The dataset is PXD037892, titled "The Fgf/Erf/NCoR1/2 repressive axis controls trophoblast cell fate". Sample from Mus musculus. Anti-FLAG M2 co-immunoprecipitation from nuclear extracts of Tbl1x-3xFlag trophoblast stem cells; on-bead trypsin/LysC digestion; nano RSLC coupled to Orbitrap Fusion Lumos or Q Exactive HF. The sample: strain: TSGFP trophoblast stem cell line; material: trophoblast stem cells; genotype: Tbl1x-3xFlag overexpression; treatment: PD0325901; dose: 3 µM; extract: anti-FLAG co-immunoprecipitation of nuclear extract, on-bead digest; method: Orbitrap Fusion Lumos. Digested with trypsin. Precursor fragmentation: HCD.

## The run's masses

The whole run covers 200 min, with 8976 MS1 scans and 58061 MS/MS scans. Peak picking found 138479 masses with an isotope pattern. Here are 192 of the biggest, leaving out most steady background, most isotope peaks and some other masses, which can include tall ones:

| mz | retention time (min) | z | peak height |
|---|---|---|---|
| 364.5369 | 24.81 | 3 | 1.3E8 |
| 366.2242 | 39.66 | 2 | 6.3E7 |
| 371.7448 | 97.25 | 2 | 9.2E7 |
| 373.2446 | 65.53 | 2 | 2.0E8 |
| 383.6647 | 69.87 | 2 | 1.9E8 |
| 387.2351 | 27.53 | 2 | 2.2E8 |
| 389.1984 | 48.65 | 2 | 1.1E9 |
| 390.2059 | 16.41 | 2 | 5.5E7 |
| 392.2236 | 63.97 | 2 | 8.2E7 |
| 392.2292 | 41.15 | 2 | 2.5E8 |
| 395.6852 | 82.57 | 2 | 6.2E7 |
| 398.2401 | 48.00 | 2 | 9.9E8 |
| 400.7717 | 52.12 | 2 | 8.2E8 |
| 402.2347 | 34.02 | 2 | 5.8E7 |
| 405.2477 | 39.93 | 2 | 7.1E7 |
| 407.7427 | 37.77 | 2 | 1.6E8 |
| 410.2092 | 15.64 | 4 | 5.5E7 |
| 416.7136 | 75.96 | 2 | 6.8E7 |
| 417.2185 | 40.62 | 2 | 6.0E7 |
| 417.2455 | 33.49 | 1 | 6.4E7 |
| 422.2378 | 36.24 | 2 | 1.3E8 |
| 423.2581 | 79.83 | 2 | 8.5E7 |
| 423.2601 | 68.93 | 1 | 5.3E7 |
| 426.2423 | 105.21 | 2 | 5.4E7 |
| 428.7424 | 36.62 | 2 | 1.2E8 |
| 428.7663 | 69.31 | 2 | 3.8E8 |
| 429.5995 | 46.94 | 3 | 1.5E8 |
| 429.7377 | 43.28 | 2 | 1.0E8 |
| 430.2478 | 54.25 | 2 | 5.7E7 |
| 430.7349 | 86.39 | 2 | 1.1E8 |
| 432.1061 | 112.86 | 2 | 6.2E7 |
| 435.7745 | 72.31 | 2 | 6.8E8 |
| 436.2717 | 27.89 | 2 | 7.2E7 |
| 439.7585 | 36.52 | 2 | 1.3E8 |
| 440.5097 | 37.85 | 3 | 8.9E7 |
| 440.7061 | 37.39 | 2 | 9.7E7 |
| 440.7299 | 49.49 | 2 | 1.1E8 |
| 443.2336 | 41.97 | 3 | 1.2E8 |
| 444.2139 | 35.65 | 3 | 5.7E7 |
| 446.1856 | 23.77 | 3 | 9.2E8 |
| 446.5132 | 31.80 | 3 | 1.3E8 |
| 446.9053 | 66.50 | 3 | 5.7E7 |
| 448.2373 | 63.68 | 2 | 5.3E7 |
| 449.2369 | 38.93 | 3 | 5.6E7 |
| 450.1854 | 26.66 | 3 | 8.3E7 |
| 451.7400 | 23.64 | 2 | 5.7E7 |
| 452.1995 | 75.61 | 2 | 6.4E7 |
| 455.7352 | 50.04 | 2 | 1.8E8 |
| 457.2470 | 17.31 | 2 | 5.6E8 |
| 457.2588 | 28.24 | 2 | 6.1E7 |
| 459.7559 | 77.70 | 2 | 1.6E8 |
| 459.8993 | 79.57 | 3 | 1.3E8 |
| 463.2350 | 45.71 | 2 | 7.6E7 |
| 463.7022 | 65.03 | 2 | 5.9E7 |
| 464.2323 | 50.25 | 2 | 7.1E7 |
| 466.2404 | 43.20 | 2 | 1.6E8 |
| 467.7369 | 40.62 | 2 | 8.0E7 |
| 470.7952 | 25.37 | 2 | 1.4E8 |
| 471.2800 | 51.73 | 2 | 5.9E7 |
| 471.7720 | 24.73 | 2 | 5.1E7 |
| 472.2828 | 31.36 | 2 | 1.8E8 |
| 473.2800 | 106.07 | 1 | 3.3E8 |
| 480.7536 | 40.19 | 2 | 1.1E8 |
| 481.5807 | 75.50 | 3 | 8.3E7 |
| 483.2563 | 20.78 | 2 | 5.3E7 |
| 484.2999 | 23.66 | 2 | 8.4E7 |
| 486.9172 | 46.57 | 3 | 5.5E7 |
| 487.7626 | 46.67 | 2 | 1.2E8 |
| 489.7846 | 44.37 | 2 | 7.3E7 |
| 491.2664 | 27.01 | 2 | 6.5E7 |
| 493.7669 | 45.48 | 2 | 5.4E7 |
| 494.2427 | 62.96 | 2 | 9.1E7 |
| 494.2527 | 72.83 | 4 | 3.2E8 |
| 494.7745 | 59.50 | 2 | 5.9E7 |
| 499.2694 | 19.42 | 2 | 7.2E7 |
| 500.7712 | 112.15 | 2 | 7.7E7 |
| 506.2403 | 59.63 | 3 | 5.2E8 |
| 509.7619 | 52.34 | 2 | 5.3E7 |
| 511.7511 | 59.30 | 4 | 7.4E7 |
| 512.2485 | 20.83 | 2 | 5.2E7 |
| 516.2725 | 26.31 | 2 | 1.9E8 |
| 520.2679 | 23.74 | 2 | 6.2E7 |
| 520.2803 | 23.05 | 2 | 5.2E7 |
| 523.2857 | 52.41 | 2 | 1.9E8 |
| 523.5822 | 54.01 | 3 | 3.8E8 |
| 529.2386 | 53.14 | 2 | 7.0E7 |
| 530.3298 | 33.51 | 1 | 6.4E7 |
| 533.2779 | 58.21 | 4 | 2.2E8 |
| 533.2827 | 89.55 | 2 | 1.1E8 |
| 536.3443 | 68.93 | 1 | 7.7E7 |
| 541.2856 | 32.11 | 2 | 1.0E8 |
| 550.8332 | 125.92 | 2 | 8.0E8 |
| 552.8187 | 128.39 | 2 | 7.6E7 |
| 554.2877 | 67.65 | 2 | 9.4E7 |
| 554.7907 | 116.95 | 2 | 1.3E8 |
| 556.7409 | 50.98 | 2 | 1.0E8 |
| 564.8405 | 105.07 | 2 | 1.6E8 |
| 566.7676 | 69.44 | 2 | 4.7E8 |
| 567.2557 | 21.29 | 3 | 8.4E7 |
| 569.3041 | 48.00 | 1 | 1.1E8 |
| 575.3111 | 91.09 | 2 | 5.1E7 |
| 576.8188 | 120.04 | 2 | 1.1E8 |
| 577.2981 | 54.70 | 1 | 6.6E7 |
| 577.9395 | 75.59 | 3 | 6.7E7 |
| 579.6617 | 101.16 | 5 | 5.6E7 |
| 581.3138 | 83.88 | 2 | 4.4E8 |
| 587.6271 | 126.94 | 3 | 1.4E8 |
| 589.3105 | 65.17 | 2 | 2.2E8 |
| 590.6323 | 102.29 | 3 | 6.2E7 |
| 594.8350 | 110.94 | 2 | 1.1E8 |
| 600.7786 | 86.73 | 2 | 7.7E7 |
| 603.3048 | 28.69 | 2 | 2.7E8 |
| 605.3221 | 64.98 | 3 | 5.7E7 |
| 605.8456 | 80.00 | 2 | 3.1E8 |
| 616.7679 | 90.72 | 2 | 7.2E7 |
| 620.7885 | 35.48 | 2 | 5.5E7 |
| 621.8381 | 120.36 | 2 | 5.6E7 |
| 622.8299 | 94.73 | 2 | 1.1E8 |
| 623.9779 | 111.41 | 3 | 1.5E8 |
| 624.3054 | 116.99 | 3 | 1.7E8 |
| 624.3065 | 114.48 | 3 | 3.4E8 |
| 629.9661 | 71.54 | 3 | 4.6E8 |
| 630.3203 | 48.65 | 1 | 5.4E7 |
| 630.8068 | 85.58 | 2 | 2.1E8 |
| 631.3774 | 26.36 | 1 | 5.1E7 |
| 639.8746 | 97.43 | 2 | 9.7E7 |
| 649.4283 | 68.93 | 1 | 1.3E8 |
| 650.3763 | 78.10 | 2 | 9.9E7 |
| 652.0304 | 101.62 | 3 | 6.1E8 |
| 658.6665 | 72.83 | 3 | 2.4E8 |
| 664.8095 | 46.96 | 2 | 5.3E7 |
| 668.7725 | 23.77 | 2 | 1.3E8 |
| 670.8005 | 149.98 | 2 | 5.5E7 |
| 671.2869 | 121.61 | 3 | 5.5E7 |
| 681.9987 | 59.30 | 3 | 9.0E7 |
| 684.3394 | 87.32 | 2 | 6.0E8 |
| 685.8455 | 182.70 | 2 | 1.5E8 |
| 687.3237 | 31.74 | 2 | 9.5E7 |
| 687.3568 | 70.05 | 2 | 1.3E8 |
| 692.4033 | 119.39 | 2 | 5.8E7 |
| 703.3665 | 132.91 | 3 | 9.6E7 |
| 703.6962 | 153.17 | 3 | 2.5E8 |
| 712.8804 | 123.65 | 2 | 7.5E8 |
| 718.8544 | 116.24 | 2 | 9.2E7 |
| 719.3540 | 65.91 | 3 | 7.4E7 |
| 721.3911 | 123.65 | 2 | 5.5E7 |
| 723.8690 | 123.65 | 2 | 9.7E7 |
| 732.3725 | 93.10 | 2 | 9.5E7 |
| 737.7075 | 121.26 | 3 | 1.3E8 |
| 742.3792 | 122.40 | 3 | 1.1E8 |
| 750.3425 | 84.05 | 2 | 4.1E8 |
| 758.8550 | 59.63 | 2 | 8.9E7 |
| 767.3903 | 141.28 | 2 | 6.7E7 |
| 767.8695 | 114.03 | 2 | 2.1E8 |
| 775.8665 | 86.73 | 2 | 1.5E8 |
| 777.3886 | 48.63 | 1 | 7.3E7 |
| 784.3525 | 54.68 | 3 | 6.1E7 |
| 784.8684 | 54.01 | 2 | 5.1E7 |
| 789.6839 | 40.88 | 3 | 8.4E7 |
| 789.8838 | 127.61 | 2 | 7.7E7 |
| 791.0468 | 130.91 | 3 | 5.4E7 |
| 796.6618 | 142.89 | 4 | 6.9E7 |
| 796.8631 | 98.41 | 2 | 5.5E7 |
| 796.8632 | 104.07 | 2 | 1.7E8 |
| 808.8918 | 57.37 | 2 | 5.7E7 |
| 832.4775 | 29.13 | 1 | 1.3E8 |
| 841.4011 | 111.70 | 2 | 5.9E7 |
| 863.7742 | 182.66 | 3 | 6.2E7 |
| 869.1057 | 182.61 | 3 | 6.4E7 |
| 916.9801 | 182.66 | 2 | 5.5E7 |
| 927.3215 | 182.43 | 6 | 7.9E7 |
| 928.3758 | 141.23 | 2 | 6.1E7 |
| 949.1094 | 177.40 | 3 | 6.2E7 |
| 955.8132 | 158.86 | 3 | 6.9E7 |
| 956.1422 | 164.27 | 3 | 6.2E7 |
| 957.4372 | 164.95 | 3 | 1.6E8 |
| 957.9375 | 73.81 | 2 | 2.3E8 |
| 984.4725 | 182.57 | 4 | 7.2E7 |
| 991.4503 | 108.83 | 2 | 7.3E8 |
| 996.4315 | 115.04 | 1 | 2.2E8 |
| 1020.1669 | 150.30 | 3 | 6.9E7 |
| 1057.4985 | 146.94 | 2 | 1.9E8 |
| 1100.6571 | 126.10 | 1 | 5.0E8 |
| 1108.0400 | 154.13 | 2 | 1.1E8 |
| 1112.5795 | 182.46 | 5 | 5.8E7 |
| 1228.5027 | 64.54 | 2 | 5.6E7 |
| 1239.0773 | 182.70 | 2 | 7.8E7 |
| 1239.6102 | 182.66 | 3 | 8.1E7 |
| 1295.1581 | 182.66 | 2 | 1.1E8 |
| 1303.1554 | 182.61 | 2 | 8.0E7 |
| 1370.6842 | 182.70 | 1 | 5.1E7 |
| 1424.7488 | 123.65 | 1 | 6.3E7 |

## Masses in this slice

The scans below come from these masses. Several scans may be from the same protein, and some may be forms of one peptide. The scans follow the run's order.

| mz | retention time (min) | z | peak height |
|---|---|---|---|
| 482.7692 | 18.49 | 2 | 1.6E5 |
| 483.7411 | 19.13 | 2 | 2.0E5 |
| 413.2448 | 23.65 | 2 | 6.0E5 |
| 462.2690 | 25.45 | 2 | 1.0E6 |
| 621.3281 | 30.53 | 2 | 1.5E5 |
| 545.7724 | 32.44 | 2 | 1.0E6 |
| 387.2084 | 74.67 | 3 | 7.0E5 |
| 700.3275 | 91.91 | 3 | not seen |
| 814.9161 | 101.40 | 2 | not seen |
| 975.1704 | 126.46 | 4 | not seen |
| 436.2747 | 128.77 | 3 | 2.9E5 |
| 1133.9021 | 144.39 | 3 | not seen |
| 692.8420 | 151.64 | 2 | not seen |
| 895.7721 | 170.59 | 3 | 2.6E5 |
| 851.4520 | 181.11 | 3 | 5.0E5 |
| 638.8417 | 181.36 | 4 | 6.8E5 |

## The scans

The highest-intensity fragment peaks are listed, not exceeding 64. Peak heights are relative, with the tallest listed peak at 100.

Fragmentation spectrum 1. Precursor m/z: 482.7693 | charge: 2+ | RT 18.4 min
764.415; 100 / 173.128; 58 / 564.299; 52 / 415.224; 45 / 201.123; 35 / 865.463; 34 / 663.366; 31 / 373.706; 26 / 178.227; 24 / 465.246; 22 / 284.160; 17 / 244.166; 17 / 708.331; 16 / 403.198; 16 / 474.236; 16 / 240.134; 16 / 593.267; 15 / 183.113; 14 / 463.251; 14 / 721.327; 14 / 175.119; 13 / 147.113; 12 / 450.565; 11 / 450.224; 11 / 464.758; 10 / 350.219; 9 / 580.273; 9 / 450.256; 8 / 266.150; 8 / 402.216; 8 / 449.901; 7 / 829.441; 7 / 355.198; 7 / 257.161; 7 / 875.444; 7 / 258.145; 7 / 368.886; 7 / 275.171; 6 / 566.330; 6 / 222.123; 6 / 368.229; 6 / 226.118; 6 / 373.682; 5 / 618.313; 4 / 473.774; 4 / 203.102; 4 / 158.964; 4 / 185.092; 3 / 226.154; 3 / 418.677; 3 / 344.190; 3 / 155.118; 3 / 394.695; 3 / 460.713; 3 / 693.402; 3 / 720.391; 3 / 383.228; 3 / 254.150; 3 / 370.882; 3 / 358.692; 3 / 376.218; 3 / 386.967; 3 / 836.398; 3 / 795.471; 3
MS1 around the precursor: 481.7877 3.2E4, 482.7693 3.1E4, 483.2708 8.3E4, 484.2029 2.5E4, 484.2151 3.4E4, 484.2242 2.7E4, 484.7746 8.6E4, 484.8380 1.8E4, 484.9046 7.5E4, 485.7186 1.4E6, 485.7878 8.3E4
Peptide: VTTVTSTQK, probability 99%
Ions assigned:
mz,ion
764.415,y7
173.128,a2
564.299,y5
201.123,b2
865.463,y8
663.366,y6
373.706,y7-18(2+)
284.160,b3-18
183.113,b2-18
463.251,y4
147.113,y1
257.161,y2-18
258.145,y2-17
275.171,y2
203.102,internal TT
185.092,internal TT-18
383.228,b4-18
376.218,y3

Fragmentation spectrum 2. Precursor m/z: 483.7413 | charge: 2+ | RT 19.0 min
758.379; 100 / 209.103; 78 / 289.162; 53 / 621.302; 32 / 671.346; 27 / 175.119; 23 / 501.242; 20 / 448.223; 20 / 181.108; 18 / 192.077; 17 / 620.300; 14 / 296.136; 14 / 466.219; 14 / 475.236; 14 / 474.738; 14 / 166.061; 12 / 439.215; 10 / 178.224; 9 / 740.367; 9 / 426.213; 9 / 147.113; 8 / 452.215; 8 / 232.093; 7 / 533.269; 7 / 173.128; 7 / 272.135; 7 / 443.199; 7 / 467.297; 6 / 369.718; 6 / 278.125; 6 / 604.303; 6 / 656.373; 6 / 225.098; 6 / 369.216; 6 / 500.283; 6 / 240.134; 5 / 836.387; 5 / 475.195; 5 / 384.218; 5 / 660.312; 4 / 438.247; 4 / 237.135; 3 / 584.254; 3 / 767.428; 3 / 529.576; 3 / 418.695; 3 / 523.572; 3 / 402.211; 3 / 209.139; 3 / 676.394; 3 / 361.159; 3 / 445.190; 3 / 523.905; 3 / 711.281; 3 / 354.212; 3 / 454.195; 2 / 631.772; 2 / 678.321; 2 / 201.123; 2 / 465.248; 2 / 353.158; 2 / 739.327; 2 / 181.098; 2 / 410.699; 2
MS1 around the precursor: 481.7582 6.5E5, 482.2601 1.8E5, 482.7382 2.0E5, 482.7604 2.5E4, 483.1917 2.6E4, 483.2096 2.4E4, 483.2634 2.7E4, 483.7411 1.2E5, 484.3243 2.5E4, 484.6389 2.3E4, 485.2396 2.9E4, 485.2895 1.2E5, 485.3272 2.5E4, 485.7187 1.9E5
Peptide: AHSGLPDNR, probability 99%
Ions assigned:
mz,ion
758.379,y7
209.103,b2
289.162,y2
671.346,y6
175.119,y1
501.242,y4
448.223,y8(2+)
181.108,a2
296.136,b3
475.236,precursor-18(2+) 13C
474.738,precursor-18(2+)
439.215,y8-18(2+)
740.367,y7-18
272.135,y2-17
278.125,b3-18
225.098,internal HS
660.312,b7-18
678.321,b7
353.158,b4

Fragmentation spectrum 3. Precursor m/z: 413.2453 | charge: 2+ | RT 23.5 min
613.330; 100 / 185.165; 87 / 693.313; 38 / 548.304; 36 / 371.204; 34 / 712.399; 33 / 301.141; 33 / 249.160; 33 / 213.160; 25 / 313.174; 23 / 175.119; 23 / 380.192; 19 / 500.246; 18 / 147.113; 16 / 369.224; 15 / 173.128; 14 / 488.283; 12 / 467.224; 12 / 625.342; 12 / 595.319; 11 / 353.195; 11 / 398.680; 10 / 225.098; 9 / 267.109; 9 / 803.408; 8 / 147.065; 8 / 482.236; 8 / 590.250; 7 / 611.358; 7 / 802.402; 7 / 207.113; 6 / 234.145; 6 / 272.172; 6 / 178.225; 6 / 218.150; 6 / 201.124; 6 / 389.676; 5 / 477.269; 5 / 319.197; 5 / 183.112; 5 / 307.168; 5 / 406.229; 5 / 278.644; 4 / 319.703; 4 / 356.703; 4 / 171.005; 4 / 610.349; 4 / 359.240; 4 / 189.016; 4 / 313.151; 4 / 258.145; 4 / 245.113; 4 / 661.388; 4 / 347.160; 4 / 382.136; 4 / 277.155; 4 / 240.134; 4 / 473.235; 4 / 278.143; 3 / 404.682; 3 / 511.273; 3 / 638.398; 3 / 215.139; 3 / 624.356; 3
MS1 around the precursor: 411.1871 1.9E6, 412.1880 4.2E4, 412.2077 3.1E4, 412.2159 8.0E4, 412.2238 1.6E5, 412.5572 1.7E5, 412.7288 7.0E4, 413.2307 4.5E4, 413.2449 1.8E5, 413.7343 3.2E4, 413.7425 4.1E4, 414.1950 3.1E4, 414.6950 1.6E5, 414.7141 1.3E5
Peptide: LVLEHSK, probability 99%
Ions assigned:
mz,ion
613.330,y5
185.165,a2
371.204,y3
712.399,y6
213.160,b2
380.192,internal LEH
500.246,y4
147.113,y1
467.224,internal LEHS
595.319,y5-18
353.195,y3-18
225.098,internal HS
267.109,internal EH
482.236,y4-18
234.145,y2
307.168,y5(2+)
356.703,y6(2+)

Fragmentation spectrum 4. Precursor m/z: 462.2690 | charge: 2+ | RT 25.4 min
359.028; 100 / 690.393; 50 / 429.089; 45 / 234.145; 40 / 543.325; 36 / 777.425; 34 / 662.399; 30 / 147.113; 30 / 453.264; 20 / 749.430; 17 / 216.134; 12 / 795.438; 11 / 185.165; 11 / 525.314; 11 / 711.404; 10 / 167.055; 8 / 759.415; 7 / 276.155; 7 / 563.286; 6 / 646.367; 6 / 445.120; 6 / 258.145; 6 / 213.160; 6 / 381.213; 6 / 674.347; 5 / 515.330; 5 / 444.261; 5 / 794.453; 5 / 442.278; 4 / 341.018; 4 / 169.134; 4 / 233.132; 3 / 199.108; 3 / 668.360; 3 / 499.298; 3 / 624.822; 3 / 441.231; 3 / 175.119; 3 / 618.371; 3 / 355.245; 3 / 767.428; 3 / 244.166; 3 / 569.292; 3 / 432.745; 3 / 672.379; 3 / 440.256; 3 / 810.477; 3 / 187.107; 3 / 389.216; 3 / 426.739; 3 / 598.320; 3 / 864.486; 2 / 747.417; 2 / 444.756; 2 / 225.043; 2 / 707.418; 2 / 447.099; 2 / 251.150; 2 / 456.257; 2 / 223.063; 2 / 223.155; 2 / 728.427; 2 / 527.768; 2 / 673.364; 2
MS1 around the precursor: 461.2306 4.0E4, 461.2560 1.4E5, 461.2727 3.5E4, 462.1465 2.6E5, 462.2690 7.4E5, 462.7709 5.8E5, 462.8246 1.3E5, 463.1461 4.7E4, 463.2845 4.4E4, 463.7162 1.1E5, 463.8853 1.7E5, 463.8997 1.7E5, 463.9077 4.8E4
Peptide: RVVSTFSK, probability 99%
Ions assigned:
mz,ion
690.393,b6
234.145,y2
543.325,b5
777.425,b7
662.399,a6
147.113,y1
453.264,precursor-18(2+)
749.430,a7
216.134,y2-18
525.314,b5-18
759.415,b7-18
381.213,y3
515.330,a5
442.278,b4
668.360,y6
355.245,b3
767.428,y7
569.292,y5
672.379,b6-18
187.107,internal VS
389.216,b7(2+)
673.364,b6-17

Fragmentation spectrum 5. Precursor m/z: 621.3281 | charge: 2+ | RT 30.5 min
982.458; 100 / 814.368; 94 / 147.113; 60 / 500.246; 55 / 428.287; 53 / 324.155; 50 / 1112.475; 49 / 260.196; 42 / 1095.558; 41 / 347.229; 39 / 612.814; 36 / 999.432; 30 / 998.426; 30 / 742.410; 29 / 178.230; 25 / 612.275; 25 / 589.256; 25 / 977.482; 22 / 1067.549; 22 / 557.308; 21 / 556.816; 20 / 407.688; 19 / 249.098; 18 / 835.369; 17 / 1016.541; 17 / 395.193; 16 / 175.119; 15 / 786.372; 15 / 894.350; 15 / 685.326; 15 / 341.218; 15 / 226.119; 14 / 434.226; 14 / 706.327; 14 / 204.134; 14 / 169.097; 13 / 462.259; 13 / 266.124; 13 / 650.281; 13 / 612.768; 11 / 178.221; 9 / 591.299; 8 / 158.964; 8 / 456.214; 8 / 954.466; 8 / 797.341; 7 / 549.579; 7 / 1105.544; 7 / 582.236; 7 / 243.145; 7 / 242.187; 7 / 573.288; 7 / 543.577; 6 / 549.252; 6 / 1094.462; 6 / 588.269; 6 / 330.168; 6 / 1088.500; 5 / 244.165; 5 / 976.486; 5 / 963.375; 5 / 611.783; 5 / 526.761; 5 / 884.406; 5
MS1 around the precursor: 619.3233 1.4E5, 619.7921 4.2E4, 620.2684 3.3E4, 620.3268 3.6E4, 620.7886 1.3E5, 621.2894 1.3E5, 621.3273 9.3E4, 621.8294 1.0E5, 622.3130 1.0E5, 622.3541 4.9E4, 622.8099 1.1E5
Peptide: RVEN(+0.98)GQEPAIK, probability 98%
Ions assigned:
mz,ion
982.458,b9
814.368,b7
147.113,y1
500.246,b4
428.287,y4
260.196,y2
612.814,precursor-17(2+)
742.410,y7
407.688,b7(2+)
786.372,a7
685.326,b6
169.097,internal PA
456.214,b8(2+)
954.466,a9
797.341,b7-17
242.187,y2-18

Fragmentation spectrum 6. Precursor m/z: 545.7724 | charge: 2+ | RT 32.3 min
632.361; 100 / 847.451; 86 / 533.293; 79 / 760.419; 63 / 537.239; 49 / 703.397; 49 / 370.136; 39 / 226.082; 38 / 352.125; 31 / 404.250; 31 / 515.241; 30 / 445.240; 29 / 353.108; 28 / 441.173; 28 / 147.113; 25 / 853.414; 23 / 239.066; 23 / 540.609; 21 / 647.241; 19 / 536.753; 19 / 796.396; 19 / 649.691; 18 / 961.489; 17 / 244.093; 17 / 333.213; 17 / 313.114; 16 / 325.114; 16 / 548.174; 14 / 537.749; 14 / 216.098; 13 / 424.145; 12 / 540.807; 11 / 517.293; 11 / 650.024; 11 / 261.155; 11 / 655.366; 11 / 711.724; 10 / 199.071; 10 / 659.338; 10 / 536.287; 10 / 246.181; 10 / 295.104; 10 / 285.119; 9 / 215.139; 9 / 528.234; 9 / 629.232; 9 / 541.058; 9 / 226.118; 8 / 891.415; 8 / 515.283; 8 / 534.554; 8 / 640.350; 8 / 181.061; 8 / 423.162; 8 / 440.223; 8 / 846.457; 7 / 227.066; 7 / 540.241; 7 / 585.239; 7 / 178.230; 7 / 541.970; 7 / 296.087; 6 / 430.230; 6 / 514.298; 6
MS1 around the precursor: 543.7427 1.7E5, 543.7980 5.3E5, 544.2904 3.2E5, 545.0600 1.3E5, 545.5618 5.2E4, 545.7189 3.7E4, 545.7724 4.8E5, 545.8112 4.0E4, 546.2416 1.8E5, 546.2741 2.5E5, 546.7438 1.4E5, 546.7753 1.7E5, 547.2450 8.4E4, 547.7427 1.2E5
Peptide: ENSGAVEASVK, probability 99%
Ions assigned:
mz,ion
632.361,y6
847.451,y9
533.293,y5
760.419,y8
703.397,y7
370.136,b4-18
226.082,b2-18
404.250,y4
441.173,b5-18
147.113,y1
961.489,y10
244.093,b2
333.213,y3
313.114,b3-18
216.098,a2
246.181,y2
515.283,y5-18
227.066,b2-17
540.241,b6-18

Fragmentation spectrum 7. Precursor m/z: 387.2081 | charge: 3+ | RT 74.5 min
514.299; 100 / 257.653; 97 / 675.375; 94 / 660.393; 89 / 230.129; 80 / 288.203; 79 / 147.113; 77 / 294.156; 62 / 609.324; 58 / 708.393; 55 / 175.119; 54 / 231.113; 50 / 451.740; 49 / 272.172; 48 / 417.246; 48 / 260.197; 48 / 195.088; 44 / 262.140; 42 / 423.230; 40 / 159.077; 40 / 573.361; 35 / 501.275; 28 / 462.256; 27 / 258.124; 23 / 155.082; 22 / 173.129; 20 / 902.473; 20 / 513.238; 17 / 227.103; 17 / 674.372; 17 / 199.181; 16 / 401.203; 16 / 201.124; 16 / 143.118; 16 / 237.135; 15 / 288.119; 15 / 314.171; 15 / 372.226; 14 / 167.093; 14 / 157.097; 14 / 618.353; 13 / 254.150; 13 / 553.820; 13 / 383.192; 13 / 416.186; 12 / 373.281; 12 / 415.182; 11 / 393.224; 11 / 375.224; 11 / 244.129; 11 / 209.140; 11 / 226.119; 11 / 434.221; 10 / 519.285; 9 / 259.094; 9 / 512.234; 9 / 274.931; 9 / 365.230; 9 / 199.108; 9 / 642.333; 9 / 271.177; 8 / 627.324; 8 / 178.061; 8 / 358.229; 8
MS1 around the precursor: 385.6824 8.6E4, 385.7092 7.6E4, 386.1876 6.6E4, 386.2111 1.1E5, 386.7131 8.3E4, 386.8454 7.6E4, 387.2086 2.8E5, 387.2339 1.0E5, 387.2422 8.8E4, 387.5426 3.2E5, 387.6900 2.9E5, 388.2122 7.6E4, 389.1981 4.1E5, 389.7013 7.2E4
Peptide: SAVGHVFSLDK, probability 99%
Ions assigned:
mz,ion
147.113,y1
294.156,internal VGH
609.324,y5
708.393,y6
451.740,y8(2+)
262.140,y2
423.230,y7(2+)
159.077,b2
501.275,y9(2+)
462.256,y4
902.473,y8
393.224,internal VGHV
375.224,y3
244.129,y2-18

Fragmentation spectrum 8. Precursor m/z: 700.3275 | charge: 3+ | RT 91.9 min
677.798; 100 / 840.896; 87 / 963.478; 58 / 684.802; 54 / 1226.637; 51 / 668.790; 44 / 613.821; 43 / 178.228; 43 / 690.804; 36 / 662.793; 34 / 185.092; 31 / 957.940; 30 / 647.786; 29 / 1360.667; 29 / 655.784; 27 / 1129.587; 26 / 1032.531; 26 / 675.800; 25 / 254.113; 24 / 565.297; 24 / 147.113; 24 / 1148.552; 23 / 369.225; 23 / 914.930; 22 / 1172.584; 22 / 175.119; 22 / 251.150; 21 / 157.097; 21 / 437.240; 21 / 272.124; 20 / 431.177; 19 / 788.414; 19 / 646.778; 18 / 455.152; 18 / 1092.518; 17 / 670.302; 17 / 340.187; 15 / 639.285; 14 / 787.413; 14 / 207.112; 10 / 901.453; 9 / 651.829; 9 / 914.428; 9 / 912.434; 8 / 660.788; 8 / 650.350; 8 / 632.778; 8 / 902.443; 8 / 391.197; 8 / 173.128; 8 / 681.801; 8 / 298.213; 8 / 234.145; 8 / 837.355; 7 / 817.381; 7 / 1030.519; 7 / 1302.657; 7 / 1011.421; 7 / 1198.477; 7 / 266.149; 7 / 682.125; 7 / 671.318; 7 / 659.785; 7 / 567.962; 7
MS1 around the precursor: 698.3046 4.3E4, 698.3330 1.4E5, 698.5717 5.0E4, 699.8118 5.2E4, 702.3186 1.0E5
Peptide: SPSFPAC(+45.99)HPPPAGASSSVAASK, probability 90%
Ions assigned:
mz,ion
840.896,y18(2+)
1226.637,y14
613.821,y14(2+)
185.092,b2
957.940,y20(2+)
1129.587,y13
1032.531,y12
254.113,b3-18
565.297,y13(2+)
147.113,y1
157.097,a2
272.124,b3
646.778,b13(2+)
455.152,internal PAC(+45.99)H
914.428,y19(2+)
234.145,y2
266.149,internal PPA
671.318,y21(3+)

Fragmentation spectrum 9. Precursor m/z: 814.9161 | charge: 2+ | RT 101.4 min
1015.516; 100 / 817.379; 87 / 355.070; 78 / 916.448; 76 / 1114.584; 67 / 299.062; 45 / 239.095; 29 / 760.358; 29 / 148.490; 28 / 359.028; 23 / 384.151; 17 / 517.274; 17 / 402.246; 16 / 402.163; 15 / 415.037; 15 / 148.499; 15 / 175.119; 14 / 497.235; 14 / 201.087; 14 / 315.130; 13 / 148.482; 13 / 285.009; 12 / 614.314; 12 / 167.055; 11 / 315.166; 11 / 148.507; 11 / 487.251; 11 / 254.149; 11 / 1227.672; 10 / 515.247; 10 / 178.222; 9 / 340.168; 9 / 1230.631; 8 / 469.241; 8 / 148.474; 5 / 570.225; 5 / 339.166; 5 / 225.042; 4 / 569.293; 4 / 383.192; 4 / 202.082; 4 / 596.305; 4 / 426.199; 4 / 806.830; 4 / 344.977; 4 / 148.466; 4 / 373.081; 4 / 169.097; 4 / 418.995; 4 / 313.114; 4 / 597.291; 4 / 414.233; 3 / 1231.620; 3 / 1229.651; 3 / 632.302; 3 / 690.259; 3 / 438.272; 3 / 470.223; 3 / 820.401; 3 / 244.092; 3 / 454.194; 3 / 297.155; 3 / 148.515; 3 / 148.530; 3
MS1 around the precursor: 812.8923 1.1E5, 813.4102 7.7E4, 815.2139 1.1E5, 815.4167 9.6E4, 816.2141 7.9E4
Peptide: AENSLVVVGGADDNLR, probability 99%
Ions assigned:
mz,ion
1015.516,y10
817.379,y8
916.448,y9
1114.584,y11
760.358,y7
384.151,b4-18
517.274,y4
402.246,y3
402.163,b4
175.119,y1
497.235,b5-18
201.087,b2
315.130,b3
614.314,b6
315.166,internal NSL
487.251,a5
1227.672,y12
515.247,b5
202.082,internal NS
596.305,b6-18
597.291,b6-17
414.233,internal NSLV
632.302,y5
244.092,internal EN
297.155,internal NSL-18

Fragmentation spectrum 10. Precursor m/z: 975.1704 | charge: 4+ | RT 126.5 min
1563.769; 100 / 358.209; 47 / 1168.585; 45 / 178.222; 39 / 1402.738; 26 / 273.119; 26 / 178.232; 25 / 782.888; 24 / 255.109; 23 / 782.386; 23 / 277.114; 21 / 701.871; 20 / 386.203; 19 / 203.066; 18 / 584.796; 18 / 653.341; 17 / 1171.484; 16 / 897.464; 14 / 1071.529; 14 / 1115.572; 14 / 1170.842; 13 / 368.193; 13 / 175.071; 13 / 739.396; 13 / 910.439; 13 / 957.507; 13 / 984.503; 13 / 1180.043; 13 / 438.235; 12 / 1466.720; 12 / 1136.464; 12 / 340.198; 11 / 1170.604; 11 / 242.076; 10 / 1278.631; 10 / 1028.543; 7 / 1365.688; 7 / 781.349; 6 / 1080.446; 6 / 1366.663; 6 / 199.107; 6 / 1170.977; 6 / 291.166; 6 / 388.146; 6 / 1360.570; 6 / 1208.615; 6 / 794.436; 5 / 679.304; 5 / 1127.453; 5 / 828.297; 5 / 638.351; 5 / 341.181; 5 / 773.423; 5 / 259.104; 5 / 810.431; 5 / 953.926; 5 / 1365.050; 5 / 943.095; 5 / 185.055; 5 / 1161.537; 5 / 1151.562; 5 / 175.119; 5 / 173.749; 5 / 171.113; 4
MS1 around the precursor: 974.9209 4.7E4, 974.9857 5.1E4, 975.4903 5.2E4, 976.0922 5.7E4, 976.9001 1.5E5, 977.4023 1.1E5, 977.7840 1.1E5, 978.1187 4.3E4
Peptide: DSGQPEDLSHC(+45.99)PMEEDSEKPAEAQAPSSSATSLFSGK at M+2, probability 90%
Ions assigned:
mz,ion
1168.585,y12
273.119,internal SGQ
255.109,internal SGQ-18
203.066,b2
584.796,y12(2+)
897.464,y9
1071.529,y11
368.193,internal AQAP
175.071,a2
739.396,y7
984.503,y10
438.235,y4
242.076,b3-18
291.166,y3
388.146,b4
679.304,internal PEDLSH
638.351,y6
810.431,y8
185.055,b2-18
1151.562,y12-17

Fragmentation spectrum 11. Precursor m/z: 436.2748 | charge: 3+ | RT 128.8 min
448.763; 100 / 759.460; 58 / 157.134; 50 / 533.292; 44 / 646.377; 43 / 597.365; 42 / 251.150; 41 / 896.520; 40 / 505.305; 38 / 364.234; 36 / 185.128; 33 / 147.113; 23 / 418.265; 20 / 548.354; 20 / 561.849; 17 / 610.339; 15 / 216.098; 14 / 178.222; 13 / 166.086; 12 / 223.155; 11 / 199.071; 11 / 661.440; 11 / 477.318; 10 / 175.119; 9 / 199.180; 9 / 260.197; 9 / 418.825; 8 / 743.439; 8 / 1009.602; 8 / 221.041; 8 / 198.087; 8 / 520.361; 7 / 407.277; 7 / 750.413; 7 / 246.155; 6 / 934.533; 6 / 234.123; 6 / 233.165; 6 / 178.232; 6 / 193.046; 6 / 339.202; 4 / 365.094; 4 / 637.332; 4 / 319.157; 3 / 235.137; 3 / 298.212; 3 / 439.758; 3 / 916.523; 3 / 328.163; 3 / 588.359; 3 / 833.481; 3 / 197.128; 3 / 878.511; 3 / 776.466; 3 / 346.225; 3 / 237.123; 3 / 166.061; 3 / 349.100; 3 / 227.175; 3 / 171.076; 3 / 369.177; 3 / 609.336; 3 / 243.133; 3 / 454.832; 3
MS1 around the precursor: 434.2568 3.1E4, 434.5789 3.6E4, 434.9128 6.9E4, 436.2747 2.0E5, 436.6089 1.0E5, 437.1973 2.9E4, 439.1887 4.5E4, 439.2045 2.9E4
Peptide: LAILHLIN(+0.98)GTIK, probability 99%
Ions assigned:
mz,ion
448.763,y8(2+)
759.460,y7
157.134,a2
533.292,y5
646.377,y6
597.365,y11(2+)
251.150,internal LH
896.520,y8
505.305,y9(2+)
364.234,internal ILH
185.128,b2
147.113,y1
418.265,y4
548.354,b5
561.849,y10(2+)
223.155,internal LH-28
661.440,b6
477.318,internal ILHL
199.180,internal IL-28
260.197,y2
1009.602,y9
520.361,a5
298.212,b3
439.758,y8-18(2+)
588.359,y11-18(2+)
878.511,y8-18
227.175,internal IL

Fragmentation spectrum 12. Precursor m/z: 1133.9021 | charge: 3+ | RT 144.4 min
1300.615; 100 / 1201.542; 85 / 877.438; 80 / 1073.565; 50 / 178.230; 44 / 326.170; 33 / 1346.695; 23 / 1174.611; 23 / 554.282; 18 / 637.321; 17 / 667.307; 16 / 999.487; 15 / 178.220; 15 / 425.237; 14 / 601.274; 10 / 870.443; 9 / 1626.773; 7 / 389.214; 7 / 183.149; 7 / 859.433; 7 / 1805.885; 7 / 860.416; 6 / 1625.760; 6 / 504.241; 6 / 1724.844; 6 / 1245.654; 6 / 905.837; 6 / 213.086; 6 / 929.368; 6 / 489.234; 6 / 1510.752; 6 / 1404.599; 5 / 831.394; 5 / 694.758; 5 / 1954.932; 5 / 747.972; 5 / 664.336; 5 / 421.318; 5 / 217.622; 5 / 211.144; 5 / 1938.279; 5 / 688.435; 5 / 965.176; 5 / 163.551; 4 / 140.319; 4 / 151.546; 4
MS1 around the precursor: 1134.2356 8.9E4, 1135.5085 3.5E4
Peptide: RQQENTIESDVPIDVETVTATPVPLYDNQK, probability 99%
Ions assigned:
mz,ion
1300.615,b11
1201.542,b10
877.438,y7
1073.565,y9
326.170,internal PID
1346.695,y12
1174.611,y10
554.282,internal PIDVE
667.307,y5
999.487,b8
425.237,internal DVPI
601.274,b10(2+)
870.443,b7
1626.773,b14 13C
389.214,y3
183.149,internal PI-28
859.433,y7-18
860.416,y7-17
1625.760,b14
504.241,y4
1724.844,b15
1245.654,y11
489.234,internal PLYD
1510.752,b13
1954.932,b17
211.144,internal PI

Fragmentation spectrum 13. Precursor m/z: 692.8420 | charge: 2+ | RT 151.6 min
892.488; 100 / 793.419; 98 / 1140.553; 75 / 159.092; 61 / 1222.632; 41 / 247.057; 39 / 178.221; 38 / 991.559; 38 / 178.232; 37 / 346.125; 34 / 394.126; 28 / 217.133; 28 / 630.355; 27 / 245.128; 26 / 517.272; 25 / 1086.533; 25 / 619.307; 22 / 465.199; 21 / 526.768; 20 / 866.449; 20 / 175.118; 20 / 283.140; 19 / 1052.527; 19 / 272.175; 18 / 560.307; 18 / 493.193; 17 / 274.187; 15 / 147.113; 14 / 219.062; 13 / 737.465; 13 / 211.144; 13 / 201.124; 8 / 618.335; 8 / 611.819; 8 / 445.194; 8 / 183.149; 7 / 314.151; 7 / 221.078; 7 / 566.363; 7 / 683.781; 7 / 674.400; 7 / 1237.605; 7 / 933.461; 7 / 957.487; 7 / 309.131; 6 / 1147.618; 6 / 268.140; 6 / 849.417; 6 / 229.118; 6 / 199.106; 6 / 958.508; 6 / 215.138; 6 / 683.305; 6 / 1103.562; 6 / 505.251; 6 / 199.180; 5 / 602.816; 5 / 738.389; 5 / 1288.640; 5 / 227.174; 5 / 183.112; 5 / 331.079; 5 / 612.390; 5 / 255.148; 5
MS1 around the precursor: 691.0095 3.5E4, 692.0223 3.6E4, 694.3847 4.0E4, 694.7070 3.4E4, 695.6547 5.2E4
Peptide: FPC(+45.99)VVYINEVR, probability 99%
Ions assigned:
mz,ion
892.488,y7
793.419,y6
1140.553,y9
247.057,internal PC(+45.99)
991.559,y8
346.125,internal PC(+45.99)V
394.126,b3
217.133,a2
630.355,y5
245.128,b2
517.272,y4
619.307,y10(2+)
465.199,a4
175.118,y1
493.193,b4
274.187,y2
219.062,internal PC(+45.99)-28
201.124,internal EV-28
445.194,internal PC(+45.99)VV
1237.605,y10
229.118,internal EV

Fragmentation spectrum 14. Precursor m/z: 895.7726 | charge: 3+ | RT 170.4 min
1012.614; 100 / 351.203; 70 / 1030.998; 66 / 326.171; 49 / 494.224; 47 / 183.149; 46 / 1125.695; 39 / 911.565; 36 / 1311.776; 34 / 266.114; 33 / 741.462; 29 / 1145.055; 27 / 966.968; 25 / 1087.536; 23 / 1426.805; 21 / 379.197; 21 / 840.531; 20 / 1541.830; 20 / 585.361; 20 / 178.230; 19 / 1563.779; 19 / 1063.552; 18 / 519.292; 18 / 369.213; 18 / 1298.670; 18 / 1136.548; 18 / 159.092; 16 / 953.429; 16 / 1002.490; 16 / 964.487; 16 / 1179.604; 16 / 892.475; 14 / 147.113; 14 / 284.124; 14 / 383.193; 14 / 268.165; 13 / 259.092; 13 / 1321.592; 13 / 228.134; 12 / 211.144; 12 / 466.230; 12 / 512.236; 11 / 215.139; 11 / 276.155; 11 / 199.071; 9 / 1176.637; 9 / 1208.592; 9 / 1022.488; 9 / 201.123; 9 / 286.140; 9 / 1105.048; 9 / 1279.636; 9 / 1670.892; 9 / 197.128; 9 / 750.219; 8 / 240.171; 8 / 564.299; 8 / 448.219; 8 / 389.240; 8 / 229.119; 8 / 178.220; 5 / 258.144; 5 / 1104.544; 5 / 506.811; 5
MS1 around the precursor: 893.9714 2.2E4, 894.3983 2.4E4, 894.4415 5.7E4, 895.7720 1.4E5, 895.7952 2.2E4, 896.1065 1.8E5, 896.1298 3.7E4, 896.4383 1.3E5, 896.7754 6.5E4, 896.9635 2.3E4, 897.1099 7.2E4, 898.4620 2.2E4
Peptide: EGPIDLGAC(+45.99)NQDDWITAVRPVIEK, probability 99%
Ions assigned:
mz,ion
1012.614,y9
1030.998,y18(2+)
326.171,internal PID
494.224,b5-18
183.149,internal PI-28
1125.695,y10
911.565,y8
1311.776,y11
266.114,b3-18
741.462,y6
1145.055,y20(2+)
966.968,y16(2+)
1087.536,y19(2+)
1426.805,y12
379.197,b4-18
840.531,y7
1541.830,y13
585.361,y5
1136.548,y20-17(2+)
159.092,W immonium
1002.490,y17(2+)
892.475,y15(2+)
147.113,y1
284.124,b3
383.193,internal GPID
268.165,internal GPI
211.144,internal PI
512.236,b5
215.139,internal IT
276.155,y2
1022.488,y18-17(2+)
201.123,internal ID-28
286.140,internal DLG
197.128,internal PV
389.240,y3
229.119,internal ID
258.144,y2-18
506.811,y9(2+)

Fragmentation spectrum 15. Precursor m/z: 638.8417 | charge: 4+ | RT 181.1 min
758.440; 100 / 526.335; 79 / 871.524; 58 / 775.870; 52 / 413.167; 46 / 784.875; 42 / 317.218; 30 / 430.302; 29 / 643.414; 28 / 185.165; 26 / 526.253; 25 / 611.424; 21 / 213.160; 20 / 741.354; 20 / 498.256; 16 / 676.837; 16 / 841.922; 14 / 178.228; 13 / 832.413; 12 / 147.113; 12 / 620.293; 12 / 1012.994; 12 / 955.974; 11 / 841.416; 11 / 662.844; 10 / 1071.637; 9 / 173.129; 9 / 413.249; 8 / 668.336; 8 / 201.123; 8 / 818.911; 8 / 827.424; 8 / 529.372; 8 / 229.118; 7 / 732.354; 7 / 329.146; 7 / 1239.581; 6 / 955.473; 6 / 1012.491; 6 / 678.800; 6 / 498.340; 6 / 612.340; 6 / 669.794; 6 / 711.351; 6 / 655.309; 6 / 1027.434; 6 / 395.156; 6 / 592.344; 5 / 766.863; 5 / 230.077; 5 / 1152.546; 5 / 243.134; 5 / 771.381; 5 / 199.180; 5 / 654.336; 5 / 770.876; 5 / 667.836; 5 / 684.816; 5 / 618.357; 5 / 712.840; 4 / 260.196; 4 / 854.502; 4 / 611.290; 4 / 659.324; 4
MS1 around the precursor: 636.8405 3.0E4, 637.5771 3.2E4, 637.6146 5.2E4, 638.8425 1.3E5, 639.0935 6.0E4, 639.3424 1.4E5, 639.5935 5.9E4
Peptide: LVLEHSKDDDSLESLLDNVIGLK, probability 99%
Ions assigned:
mz,ion
758.440,y7
871.524,y8
775.870,b14-18(2+)
784.875,b14(2+)
317.218,y3
430.302,y4
643.414,y6
185.165,a2
213.160,b2
741.354,b13(2+)
676.837,b12(2+)
841.922,b15(2+) 13C
832.413,b15-18(2+)
147.113,y1
620.293,b11(2+)
1012.994,b18(2+) 13C
955.974,b17(2+) 13C
841.416,b15(2+)
1071.637,y10
173.129,internal SL-28
201.123,internal SL
529.372,y5
229.118,internal LD
732.354,b13-18(2+)
329.146,internal DNV
1239.581,b11
955.473,b17(2+)
1012.491,b18(2+)
592.344,b5
230.077,internal DN
1152.546,b10
243.134,internal LE
654.336,y18(3+)
667.836,b12-18(2+)
260.196,y2
854.502,y8-17
611.290,b11-18(2+)

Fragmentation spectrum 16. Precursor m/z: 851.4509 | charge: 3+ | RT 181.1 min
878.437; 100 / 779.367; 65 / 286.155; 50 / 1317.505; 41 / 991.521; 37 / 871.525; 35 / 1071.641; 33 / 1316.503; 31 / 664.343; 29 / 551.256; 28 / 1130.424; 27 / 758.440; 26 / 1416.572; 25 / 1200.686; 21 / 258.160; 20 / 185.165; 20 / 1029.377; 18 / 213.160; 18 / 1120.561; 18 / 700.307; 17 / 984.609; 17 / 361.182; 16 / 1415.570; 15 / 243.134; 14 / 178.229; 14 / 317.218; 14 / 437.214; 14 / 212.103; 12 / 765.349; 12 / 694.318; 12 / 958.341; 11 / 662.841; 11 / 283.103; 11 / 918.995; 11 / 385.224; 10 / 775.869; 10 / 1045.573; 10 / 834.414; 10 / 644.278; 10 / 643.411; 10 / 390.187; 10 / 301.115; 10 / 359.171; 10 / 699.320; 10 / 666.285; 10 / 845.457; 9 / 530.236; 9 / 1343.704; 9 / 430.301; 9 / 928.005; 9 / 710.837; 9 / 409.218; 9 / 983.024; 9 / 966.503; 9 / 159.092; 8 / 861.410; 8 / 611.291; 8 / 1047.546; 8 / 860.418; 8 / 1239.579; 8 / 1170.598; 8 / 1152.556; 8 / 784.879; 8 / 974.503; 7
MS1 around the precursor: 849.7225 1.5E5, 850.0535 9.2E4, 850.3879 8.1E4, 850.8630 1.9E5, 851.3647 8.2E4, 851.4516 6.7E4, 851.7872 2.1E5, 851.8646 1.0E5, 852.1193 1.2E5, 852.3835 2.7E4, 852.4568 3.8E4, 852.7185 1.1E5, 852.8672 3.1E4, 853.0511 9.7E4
The same neutral mass as scan 15, at another charge and at about the same time. Shared peaks include scan 15's b11, b14(2+), y3, y4, y6, y7, y8 and y10.
Peptide: LVLEHSKDDDSLESLLDNVIGLK, probability 99%
Ions assigned:
mz,ion
871.525,y8
1071.641,y10
758.440,y7
1200.686,y11
185.165,a2
213.160,b2
984.609,y9
317.218,y3
775.869,b14-18(2+)
643.411,y6
845.457,precursor-18(3+)
430.301,y4
611.291,b11-18(2+)
1239.579,b11
1170.598,y21(2+)
1152.556,b10
784.879,b14(2+)
Further peaks fit a co-eluting peptide: VWVWTAC(+45.99)DFADGER (2+, m/z 850.86): b2 286.155, y3 361.182, b3 385.224, y6 694.318, y8 958.341, y9 1029.377, y10 1130.424, y11 1316.503, y12 1415.570

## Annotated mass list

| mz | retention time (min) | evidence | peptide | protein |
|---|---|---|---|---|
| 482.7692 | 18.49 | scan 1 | VTTVTSTQK | Kansl3 |
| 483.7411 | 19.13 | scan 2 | AHSGLPDNR | Virma |
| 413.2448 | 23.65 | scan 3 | LVLEHSK | Virma |
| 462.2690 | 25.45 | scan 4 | RVVSTFSK | Virma |
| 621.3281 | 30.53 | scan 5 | RVEN(+0.98)GQEPAIK | Adar |
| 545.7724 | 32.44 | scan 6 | ENSGAVEASVK | Virma |
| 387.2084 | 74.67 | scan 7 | SAVGHVFSLDK | Virma |
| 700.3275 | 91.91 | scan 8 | SPSFPAC(+45.99)HPPPAGASSSVAASK | Adar |
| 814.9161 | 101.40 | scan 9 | AENSLVVVGGADDNLR | Kansl3 |
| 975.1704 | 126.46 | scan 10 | DSGQPEDLSHC(+45.99)PMEEDSEKPAEAQAPSSSATSLFSGK at M+2 | Adar |
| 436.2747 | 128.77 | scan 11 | LAILHLIN(+0.98)GTIK | Virma |
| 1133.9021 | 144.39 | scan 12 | RQQENTIESDVPIDVETVTATPVPLYDNQK | Kansl3 |
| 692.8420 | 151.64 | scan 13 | FPC(+45.99)VVYINEVR | Virma |
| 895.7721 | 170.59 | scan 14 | EGPIDLGAC(+45.99)NQDDWITAVRPVIEK | Uchl5 |
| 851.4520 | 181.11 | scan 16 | LVLEHSKDDDSLESLLDNVIGLK | Virma |
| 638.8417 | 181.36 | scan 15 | LVLEHSKDDDSLESLLDNVIGLK | Virma |

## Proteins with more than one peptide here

- Scans 1, 9 and 12: 3 peptides of KAT8 regulatory NSL complex subunit 3 (Kansl3, A2RSY1). These scans cover residues 66-95, 425-440 and 545-553 of its 903 residues.
- Scans 2, 3, 4, 6, 7, 11, 13, 15 and 16: 8 peptides of Protein virilizer homolog (Virma, A2AIV2). These scans cover residues 31-41, 49-57, 374-384, 809-819, 1239-1250, 1380-1387 and 1458-1480 of its 1811 residues.
- Scans 5, 8 and 10: 3 peptides of Double-stranded RNA-specific adenosine deaminase (Adar, Q99MU3). These scans cover residues 339-371 and 530-566 of its 1178 residues.